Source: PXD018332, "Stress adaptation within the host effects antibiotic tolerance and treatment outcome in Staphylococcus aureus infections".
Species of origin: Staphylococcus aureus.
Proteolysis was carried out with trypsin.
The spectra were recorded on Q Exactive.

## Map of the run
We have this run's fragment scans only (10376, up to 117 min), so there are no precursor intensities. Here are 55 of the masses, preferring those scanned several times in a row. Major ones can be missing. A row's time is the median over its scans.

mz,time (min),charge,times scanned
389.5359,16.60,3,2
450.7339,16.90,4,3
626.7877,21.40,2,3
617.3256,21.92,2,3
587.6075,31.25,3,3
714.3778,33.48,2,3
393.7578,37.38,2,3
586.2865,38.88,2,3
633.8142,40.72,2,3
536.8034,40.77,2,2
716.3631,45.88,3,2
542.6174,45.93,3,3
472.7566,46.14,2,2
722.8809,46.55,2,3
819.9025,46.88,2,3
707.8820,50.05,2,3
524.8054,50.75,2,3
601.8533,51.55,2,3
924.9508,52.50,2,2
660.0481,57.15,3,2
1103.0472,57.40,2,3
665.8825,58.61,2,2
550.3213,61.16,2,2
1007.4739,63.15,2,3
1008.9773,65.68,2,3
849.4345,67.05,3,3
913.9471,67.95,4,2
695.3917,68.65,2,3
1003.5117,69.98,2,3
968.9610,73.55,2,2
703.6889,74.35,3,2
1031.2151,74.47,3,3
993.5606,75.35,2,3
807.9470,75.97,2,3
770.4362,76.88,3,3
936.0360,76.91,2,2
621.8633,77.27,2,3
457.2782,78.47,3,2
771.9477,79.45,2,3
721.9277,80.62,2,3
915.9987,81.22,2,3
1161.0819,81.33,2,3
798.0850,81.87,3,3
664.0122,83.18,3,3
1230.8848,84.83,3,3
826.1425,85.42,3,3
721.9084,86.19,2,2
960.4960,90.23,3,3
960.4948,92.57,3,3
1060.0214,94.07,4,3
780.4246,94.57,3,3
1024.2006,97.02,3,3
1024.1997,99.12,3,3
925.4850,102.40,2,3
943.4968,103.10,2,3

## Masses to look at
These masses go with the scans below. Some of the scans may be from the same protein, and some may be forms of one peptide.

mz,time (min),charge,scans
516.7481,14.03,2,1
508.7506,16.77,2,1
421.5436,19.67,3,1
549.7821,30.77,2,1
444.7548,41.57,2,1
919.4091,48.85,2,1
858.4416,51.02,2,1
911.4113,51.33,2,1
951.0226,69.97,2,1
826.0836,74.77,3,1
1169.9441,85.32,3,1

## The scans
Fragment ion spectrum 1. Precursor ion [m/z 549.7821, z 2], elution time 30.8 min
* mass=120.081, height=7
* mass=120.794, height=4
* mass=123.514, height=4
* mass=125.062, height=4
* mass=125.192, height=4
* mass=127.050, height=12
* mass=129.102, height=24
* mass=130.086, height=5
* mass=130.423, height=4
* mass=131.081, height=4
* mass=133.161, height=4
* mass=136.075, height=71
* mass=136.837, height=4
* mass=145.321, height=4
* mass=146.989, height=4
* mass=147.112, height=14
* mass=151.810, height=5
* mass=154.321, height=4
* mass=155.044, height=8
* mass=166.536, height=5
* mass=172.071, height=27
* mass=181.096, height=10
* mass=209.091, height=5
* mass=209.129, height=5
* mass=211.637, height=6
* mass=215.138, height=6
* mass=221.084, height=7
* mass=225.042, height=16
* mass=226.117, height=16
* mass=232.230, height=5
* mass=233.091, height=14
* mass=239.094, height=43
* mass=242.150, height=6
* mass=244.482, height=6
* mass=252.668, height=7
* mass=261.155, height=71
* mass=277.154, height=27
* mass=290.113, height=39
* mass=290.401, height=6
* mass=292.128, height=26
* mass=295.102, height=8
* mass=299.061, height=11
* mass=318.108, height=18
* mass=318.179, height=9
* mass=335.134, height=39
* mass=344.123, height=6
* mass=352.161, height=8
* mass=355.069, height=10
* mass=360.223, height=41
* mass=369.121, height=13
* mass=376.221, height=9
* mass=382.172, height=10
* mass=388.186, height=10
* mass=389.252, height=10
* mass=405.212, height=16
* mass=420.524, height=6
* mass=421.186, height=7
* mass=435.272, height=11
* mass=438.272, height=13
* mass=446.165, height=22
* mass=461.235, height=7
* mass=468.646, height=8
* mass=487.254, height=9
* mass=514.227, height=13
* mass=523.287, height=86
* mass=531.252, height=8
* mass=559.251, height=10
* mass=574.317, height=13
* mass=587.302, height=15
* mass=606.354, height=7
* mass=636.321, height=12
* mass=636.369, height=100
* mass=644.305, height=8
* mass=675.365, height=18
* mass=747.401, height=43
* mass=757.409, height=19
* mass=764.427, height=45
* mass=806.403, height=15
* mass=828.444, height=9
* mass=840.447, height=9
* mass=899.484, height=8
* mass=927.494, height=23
Marked peaks:
147.112	y1 +K
261.155	y2 +N
360.223	y3 +V
523.287	y4 +Y
636.369	y5 +I
764.427	y6 +Q
927.494	y7 +Y
172.071	b2 +GN
335.134	b3 +Y
129.102	y1-H2O
130.086	y1-NH3
747.401	y6-NH3
155.044	b2-NH3
318.108	b3-NH3
446.165	b4-NH3
559.251	b5-NH3
242.150	internal QI
277.154	internal IY
292.128	internal YQ
376.221	internal IYV
405.212	internal YQI
136.075	Y immonium
Top candidate: GNYQIYVNK
Reliability: high, 99%

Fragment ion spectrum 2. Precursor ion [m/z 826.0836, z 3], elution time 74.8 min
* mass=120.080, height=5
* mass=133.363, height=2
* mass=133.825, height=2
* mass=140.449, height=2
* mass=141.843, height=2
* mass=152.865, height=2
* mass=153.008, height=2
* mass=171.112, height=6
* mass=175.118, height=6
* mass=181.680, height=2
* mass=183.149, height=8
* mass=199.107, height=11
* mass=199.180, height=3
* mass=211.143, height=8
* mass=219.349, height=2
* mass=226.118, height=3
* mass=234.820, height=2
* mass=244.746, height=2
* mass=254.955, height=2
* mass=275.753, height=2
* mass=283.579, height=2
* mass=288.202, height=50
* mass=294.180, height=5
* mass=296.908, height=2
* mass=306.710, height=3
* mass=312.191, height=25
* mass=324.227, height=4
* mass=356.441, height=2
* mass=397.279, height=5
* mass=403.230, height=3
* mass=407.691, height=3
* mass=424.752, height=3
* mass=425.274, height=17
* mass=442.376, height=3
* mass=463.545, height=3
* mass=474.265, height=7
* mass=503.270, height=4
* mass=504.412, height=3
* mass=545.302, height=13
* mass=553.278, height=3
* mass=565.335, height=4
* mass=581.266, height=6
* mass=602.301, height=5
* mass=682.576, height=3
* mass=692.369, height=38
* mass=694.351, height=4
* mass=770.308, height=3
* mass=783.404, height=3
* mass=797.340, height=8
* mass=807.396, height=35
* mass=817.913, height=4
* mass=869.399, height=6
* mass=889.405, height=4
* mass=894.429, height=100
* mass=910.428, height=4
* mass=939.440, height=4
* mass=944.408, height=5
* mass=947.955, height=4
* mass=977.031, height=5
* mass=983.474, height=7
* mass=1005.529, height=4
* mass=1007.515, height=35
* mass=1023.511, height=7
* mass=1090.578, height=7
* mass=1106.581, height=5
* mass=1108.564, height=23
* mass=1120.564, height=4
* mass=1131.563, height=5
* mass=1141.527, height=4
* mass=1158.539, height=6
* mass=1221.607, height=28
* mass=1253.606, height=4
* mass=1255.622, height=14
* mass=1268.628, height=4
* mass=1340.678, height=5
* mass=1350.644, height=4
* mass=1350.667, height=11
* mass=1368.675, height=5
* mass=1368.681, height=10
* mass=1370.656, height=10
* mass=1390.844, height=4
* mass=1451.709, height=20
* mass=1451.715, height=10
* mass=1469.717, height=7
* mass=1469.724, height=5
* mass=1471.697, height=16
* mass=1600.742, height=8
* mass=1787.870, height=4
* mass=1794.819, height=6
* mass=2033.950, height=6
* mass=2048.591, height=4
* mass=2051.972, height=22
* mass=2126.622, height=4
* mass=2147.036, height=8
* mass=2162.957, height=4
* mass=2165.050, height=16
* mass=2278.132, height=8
Marked peaks:
175.118	y1 +R
288.202	y2 +I
403.230	y3 +D
474.265	y4 +A
545.302	y5 +A
692.369	y6 +F
807.396	y7 +D
894.429	y8 +S
1007.515	y9 +L
1108.564	y10 +T
1255.622	y11 +F
1370.656	y12 +D
1471.697	y13 +T
1600.742	y14 +E
869.399	y15(2+) +H
1794.819	y16 +G
2051.972	y19 +SAV
2165.050	y20 +I
2278.132	y21 +I
199.107	b2 +TP
312.191	b3 +I
425.274	b4 +I
1005.529	b10
503.270	b10(2+)
1106.581	b11 +T
1221.607	b12 +D
1368.681	b13 +F
1469.724	b14 +T
889.405	y16-NH3(2+)
2033.950	y19-H2O
2147.036	y20-H2O
294.180	b3-H2O
565.335	b6-H2O
602.301	b12-H2O(2+)
1350.667	b13-H2O
1451.715	b14-H2O
171.112	a2
397.279	a4
1340.678	a13
183.149	internal PI-CO
211.143	internal PI
324.227	internal PII
120.080	F immonium
Top candidate: TPIISAVGHETDFTLSDFAADIR
Reliability: high, 99%

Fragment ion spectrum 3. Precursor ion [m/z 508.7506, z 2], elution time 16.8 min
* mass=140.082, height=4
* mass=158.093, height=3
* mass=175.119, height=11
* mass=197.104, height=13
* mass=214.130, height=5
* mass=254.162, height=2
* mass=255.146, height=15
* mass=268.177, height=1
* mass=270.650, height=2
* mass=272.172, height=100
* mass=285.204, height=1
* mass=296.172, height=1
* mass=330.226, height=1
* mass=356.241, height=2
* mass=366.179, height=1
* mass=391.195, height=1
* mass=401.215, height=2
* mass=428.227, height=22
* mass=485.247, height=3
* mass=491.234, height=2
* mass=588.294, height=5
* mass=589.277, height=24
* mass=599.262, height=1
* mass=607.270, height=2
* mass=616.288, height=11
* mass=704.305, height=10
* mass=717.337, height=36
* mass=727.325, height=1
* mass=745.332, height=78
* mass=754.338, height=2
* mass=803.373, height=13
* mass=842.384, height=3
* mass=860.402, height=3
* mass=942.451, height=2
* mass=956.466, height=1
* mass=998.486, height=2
Marked peaks:
175.119	y1 +R
272.172	y2 +P
401.215	y3 +E
589.277	y5 +GM
704.305	y6 +D
803.373	y7 +V
214.130	b2 +GR
428.227	b4 +VD
485.247	b5 +G
616.288	b6 +M
745.332	b7 +E
842.384	b8 +P
158.093	y1-NH3
254.162	y2-H2O
255.146	y2-NH3
942.451	y8-NH3
197.104	b2-NH3
296.172	b3-NH3
599.262	b6-NH3
727.325	b7-H2O
285.204	a3
588.294	a6
717.337	a7
Top candidate: GRVDGMEPR
Reliability: high, 99%

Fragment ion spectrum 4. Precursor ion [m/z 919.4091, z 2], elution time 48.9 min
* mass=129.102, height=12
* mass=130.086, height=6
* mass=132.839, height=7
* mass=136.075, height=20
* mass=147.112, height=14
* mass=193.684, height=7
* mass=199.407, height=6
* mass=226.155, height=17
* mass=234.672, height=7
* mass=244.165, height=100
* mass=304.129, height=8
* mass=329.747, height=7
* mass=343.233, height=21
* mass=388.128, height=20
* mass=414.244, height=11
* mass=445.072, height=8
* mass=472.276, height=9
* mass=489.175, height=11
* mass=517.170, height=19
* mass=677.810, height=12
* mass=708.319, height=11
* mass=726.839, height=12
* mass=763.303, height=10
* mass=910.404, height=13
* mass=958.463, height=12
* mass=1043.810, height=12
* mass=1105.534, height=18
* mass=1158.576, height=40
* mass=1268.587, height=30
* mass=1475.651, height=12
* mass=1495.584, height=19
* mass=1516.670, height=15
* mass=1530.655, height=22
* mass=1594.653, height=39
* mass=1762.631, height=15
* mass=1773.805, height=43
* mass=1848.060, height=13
Marked peaks:
147.112	y1 +K
244.165	y2 +P
343.233	y3 +V
472.276	y4 +E
958.463	y8
1105.534	y9 +F
1268.587	y10 +Y
708.319	y11(2+) +M(ox)
1516.670	y12 +T
1495.584	b12
1594.653	b13 +V
129.102	y1-H2O
130.086	y1-NH3
226.155	y2-H2O
304.129	b3-H2O
1530.655	b13-CH4SO
910.404	parent-H2O(2+)
136.075	Y immonium
Top candidate: GTYTM(ox)YFDHYAEVPK
Reliability: high, 99%

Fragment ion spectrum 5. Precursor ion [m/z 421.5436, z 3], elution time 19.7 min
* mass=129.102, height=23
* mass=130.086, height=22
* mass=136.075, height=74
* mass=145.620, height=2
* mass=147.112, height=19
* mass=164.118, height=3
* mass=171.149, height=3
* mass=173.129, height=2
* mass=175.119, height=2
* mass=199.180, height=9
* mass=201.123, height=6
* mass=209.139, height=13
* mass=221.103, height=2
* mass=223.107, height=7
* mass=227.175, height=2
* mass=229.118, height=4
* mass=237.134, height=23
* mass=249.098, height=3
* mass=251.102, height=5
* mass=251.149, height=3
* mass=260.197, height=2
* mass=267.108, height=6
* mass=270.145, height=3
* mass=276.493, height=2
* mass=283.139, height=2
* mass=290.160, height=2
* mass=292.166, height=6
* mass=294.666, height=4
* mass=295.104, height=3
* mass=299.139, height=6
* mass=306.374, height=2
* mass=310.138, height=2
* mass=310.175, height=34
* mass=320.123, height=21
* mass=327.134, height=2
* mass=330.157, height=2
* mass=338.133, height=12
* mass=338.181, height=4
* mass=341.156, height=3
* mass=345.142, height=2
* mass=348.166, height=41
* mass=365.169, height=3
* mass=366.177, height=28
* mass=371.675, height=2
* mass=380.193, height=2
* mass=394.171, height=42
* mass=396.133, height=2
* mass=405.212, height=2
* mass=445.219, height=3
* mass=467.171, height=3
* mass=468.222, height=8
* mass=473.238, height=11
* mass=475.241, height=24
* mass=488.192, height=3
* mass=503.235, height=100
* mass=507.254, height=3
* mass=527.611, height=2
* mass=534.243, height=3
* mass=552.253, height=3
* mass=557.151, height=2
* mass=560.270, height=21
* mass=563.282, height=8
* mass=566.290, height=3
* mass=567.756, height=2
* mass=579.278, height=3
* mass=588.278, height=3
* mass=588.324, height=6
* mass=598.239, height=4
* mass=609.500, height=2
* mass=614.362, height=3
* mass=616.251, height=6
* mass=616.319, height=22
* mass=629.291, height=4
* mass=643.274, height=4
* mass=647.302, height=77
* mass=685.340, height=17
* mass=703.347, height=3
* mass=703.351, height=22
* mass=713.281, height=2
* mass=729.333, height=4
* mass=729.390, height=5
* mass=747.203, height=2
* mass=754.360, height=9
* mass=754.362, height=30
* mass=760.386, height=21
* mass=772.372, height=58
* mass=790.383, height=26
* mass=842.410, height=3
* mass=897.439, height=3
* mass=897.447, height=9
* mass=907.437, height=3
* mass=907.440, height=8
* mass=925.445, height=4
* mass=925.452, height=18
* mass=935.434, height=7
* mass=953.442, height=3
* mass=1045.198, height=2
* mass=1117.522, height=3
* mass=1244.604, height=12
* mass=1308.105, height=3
Marked peaks:
147.112	y1 +K
310.175	y2 +Y
473.238	y3 +Y
560.270	y4 +S
647.302	y5 +S
760.386	y6 +L
897.447	y7 +H
563.282	y9(2+) +VE
237.134	b2 +HV
366.177	b3 +E
503.235	b4 +H
616.319	b5 +L
703.351	b6 +S
790.383	b7 +S
953.442	b8 +Y
129.102	y1-H2O
130.086	y1-NH3
292.166	y2-H2O
629.291	y5-H2O
348.166	b3-H2O
685.340	b6-H2O
772.372	b7-H2O
935.434	b8-H2O
468.222	b8-H2O(2+)
209.139	a2
338.181	a3
475.241	a4
588.324	a5
925.452	a8
173.129	internal LS-CO
201.123	internal LS
223.107	internal SY-CO
229.118	internal VE
249.098	internal EH-H2O
251.102	internal SY
251.149	internal HL
267.108	internal EH
299.139	internal YY-CO
320.123	internal SSY-H2O
327.134	internal YY
338.133	internal SSY
380.193	internal EHL
136.075	Y immonium
Top candidate: HVEHLSSYYK
Reliability: high, 99%

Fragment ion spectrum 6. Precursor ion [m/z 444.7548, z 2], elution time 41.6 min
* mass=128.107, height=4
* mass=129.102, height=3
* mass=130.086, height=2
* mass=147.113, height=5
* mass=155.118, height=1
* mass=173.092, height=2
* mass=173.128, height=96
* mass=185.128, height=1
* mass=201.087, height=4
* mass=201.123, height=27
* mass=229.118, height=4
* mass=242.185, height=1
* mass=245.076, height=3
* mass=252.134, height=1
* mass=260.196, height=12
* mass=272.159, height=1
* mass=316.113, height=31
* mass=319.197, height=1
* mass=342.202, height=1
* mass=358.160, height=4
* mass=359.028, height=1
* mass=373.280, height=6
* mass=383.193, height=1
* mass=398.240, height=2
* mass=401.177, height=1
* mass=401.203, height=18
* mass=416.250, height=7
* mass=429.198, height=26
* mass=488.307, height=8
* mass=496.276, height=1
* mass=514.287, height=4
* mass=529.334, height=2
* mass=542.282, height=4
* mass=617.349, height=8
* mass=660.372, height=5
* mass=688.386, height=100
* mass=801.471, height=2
Marked peaks:
147.113	y1 +K
260.196	y2 +I
373.280	y3 +I
488.307	y4 +D
617.349	y5 +E
688.386	y6 +A
801.471	y7 +I
201.123	b2 +SI
272.159	b3 +A
401.203	b4 +E
129.102	y1-H2O
130.086	y1-NH3
242.185	y2-H2O
383.193	b4-H2O
173.128	a2
173.092	internal AE-CO
185.128	internal IA
201.087	internal AE
229.118	internal DI
245.076	internal ED
316.113	internal AED
342.202	internal DII
358.160	internal EDI
429.198	internal IAED
Top candidate: SIAEDIIK
Reliability: high, 99%

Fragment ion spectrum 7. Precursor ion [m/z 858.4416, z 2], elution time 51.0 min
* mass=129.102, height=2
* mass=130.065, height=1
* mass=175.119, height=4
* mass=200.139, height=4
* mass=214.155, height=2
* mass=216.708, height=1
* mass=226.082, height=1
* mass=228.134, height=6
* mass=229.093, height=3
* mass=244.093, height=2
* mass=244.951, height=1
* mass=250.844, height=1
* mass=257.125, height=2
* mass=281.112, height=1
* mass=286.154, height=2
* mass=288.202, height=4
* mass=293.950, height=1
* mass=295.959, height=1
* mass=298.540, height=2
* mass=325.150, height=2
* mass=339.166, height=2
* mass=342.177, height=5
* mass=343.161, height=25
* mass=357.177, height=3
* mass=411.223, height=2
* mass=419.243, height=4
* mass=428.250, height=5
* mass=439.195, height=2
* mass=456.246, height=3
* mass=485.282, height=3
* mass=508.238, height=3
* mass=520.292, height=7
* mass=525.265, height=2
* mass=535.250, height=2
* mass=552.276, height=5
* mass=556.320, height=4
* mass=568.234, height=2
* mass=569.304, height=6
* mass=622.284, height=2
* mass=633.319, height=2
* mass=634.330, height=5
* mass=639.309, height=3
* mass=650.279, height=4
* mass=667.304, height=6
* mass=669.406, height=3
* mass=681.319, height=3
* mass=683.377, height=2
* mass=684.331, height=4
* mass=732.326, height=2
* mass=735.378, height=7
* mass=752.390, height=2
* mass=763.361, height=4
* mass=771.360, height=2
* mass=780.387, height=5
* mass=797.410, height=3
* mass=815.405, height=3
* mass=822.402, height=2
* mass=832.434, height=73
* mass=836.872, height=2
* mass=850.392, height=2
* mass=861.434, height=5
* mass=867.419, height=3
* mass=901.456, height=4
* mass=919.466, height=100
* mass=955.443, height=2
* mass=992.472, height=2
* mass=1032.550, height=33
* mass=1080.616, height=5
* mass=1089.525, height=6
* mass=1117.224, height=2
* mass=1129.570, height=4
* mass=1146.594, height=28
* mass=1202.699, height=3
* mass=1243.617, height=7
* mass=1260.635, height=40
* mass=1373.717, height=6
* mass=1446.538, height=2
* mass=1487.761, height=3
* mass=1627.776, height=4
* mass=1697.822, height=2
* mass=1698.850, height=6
Marked peaks:
175.119	y1 +R
288.202	y2 +L
419.243	y3 +M
520.292	y4 +T
634.330	y5 +N
735.378	y6 +T
832.434	y7 +P
919.466	y8 +S
1032.550	y9 +L
1146.594	y10 +N
1260.635	y11 +N
1373.717	y12 +L
1487.761	y13 +N
343.161	b3 +VEN
456.246	b4 +L
684.331	b6 +NN
797.410	b7 +L
815.405	y7-NH3
901.456	y8-H2O
1129.570	y10-NH3
1243.617	y11-NH3
325.150	b3-H2O
552.276	b5-H2O
667.304	b6-NH3
780.387	b7-NH3
867.419	b8-NH3
428.250	a4
200.139	internal NL-CO
226.082	internal EN-H2O
228.134	internal NL
229.093	internal NN
244.093	internal EN
339.166	internal ENL-H2O
342.177	internal NLN
357.177	internal ENL
Top candidate: VENLNNLSPTNTMLR
Reliability: high, 99%

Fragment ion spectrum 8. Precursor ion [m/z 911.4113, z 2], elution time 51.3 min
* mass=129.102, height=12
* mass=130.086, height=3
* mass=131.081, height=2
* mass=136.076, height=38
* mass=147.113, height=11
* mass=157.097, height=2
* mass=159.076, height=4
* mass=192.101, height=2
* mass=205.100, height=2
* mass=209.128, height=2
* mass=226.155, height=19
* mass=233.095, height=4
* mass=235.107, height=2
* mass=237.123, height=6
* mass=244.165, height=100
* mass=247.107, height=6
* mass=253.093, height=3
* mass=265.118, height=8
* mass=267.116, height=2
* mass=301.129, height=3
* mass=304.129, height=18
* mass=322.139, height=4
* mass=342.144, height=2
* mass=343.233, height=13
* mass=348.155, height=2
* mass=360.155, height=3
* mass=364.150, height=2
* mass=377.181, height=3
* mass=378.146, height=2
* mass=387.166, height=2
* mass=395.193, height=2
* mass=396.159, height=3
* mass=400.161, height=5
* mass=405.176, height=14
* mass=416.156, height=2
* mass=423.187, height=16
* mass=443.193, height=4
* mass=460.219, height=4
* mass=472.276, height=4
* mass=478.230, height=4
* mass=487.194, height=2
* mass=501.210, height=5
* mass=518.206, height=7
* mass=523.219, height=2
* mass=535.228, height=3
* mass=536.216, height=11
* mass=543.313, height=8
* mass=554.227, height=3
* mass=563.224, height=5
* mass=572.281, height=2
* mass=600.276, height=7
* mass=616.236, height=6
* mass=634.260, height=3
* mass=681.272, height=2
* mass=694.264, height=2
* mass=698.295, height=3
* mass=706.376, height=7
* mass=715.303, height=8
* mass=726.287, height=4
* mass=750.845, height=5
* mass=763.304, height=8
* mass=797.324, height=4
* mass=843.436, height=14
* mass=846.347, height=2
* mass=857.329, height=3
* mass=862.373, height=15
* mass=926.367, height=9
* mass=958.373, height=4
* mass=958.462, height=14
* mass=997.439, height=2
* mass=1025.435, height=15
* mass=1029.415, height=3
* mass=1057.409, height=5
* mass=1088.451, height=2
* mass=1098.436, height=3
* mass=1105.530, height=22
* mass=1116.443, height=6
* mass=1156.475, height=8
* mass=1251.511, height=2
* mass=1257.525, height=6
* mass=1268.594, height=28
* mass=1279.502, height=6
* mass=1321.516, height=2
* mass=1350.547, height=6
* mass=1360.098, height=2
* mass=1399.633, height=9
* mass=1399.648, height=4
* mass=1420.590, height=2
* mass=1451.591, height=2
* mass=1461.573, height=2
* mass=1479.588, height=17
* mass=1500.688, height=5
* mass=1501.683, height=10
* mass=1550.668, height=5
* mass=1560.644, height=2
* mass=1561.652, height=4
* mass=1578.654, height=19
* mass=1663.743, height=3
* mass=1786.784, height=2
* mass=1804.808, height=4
Compared with scan 4, this peptide measures about 16.00 Da lighter. The peaks in common include that scan's y1, y2, y3, y4, y8, y9 and y10. Shifted by that mass: scan 4's b12 to 1479.588, b13 to 1578.654, y12 to 1500.688.
Marked peaks:
147.113	y1 +K
244.165	y2 +P
343.233	y3 +V
472.276	y4 +E
543.313	y5 +A
706.376	y6 +Y
843.436	y7 +H
958.462	y8 +D
1105.530	y9 +F
1268.594	y10 +Y
1399.633	y11 +M
1500.688	y12 +T
750.845	y12(2+)
1663.743	y13 +Y
159.076	b2 +GT
322.139	b3 +Y
423.187	b4 +T
554.227	b5 +M
1116.443	b9
1279.502	b10 +Y
1350.547	b11 +A
1479.588	b12 +E
1578.654	b13 +V
129.102	y1-H2O
130.086	y1-NH3
226.155	y2-H2O
304.129	b3-H2O
405.176	b4-H2O
536.216	b5-H2O
846.347	b7-H2O
1098.436	b9-H2O
1461.573	b12-H2O
1560.644	b13-H2O
131.081	a2
395.193	a4
1088.451	a9
1251.511	a10
1451.591	a12
1550.668	a13
205.100	internal TM-CO
233.095	internal TM
235.107	internal YA
237.123	internal TY-CO
247.107	internal TY-H2O
253.093	internal DH
265.118	internal TY
301.129	internal HY
364.150	internal YAE
378.146	internal YTM-H2O
396.159	internal YTM
400.161	internal FDH
416.156	internal DHY
487.194	internal DHYA
501.210	internal HYAE
563.224	internal YFDH
136.076	Y immonium
Top candidate: GTYTMYFDHYAEVPK
Reliability: high, 99%

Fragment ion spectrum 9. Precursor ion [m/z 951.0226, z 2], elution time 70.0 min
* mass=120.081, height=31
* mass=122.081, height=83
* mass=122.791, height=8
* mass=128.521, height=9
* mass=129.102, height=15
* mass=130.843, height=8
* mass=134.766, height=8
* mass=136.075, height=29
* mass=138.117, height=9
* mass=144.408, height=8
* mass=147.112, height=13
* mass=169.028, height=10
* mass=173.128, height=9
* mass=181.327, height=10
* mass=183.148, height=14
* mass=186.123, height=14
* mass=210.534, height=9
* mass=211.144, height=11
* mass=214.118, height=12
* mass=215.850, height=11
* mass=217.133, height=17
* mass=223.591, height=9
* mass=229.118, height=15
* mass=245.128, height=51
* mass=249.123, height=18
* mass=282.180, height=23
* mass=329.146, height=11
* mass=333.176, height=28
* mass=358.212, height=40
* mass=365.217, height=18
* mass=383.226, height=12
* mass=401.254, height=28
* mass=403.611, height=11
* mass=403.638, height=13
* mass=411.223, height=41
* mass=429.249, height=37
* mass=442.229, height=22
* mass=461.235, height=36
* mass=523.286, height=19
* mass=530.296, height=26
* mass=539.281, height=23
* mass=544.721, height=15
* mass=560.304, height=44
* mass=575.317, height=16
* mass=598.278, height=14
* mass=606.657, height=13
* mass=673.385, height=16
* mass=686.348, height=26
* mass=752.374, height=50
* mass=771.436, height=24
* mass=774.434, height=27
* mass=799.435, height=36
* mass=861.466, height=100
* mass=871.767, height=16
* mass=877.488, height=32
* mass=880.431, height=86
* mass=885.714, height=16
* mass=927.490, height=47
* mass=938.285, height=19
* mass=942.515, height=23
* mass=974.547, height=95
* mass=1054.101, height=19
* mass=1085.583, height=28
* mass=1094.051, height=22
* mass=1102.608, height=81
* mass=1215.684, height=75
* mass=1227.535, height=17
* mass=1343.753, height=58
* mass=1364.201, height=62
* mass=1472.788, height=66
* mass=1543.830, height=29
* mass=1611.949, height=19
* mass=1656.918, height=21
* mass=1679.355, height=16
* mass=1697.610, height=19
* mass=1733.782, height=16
Marked peaks:
147.112	y1 +K
333.176	y3 +GE
461.235	y4 +Q
560.304	y5 +V
673.385	y6 +L
774.434	y7 +T
861.466	y8 +S
974.547	y9 +I
1102.608	y10 +Q
1215.684	y11 +I
1343.753	y12 +Q
1472.788	y13 +E
1543.830	y14 +A
1656.918	y15 +L
877.488	y16(2+) +P
245.128	b2 +FP
358.212	b3 +L
429.249	b4 +A
686.348	b6 +EQ
799.435	b7 +I
927.490	b8 +Q
129.102	y1-H2O
1085.583	y10-NH3
217.133	a2
401.254	a4
771.436	a7
942.515	parent-NH3(2+)
183.148	internal PL-CO
211.144	internal PL
282.180	internal PLA
329.146	internal AEQ
411.223	internal PLAE
442.229	internal LAEQ
539.281	internal PLAEQ
120.081	F immonium
Top candidate: FPLAEQIQISTLVQGEK
Reliability: high, 99%

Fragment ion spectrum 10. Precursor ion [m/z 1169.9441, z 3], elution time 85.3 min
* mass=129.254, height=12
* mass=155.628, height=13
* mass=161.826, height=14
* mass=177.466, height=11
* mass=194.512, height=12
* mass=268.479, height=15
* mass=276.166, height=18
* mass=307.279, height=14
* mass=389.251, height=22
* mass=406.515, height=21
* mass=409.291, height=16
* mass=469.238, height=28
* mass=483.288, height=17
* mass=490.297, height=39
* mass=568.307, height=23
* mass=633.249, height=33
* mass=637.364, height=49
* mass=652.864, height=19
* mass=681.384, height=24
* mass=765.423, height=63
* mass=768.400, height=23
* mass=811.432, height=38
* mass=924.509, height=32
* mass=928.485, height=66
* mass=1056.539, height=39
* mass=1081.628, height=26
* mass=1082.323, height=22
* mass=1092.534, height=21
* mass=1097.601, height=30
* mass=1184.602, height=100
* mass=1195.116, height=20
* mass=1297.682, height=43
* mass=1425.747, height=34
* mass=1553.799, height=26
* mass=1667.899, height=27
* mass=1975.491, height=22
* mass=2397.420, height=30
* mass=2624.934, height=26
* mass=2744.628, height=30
Marked peaks:
276.166	y2 +TR
389.251	y3 +L
490.297	y4 +T
637.364	y5 +F
765.423	y6 +Q
928.485	y7 +Y
1056.539	y8 +Q
1184.602	y9 +Q
1297.682	y10 +I
1425.747	y11 +Q
1553.799	y12 +Q
811.432	b9
924.509	b10 +I
768.400	y12-H2O(2+)
469.238	internal PTQAA
483.288	internal LLQQ
568.307	internal PTQAAV
633.249	internal PDQYE
Top candidate: AATPTQAAVIATPDQYELLQQIQQYQFTLTR
Reliability: fairly high, 90%

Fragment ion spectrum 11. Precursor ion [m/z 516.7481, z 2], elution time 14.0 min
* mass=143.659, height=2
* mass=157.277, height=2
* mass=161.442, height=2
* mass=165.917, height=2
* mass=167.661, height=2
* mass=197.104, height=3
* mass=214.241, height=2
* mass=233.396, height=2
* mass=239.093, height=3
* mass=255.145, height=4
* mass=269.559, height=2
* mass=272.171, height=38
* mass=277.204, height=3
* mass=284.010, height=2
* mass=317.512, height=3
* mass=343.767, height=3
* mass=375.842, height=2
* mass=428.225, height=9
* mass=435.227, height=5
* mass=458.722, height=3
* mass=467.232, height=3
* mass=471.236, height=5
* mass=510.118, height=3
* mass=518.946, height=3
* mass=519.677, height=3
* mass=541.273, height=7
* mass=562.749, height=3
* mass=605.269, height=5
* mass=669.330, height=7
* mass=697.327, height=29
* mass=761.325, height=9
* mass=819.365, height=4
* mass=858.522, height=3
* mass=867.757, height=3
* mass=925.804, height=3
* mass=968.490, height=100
Against scan 3, this peptide measures about 16.00 Da heavier. The peaks in common include that scan's b4 and y2. Moved by the same mass: scan 3's b7 to 761.325, y5 to 605.269, y7 to 819.365.
Marked peaks:
272.171	y2 +PR
605.269	y5 +GM(ox)E
819.365	y7 +VD
428.225	b4
761.325	b7 +GM(ox)E
255.145	y2-NH3
541.273	y5-CH4SO
197.104	b2-NH3
467.232	b5-H2O
697.327	b7-CH4SO
Top candidate: GRVDGM(ox)EPR
Reliability: fairly high, 90%

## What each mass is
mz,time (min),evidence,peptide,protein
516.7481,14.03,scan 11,GRVDGM(ox)EPR,fusA
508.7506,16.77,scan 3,GRVDGMEPR,fusA
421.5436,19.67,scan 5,HVEHLSSYYK,xseA
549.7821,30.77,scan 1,GNYQIYVNK,xseA
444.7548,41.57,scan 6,SIAEDIIK,fusA
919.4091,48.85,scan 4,GTYTM(ox)YFDHYAEVPK,fusA
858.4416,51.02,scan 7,VENLNNLSPTNTMLR,xseA
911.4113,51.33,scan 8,GTYTMYFDHYAEVPK,fusA
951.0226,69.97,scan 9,FPLAEQIQISTLVQGEK,xseA
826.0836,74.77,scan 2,TPIISAVGHETDFTLSDFAADIR,xseA
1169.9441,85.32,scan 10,AATPTQAAVIATPDQYELLQQIQQYQFTLTR,xseA

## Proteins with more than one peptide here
- Scans 1, 2, 5, 7, 9 and 10: 6 peptides of Exodeoxyribonuclease 7 large subunit (xseA, P67449). These scans cover residues 90-98, 161-177, 226-279, 291-300 and 386-400 of its 445 residues.
- Scans 3, 4, 6, 8 and 11: 3 peptides of Elongation factor G (fusA, P68790). These scans cover residues 628-636 and 666-688 of its 693 residues.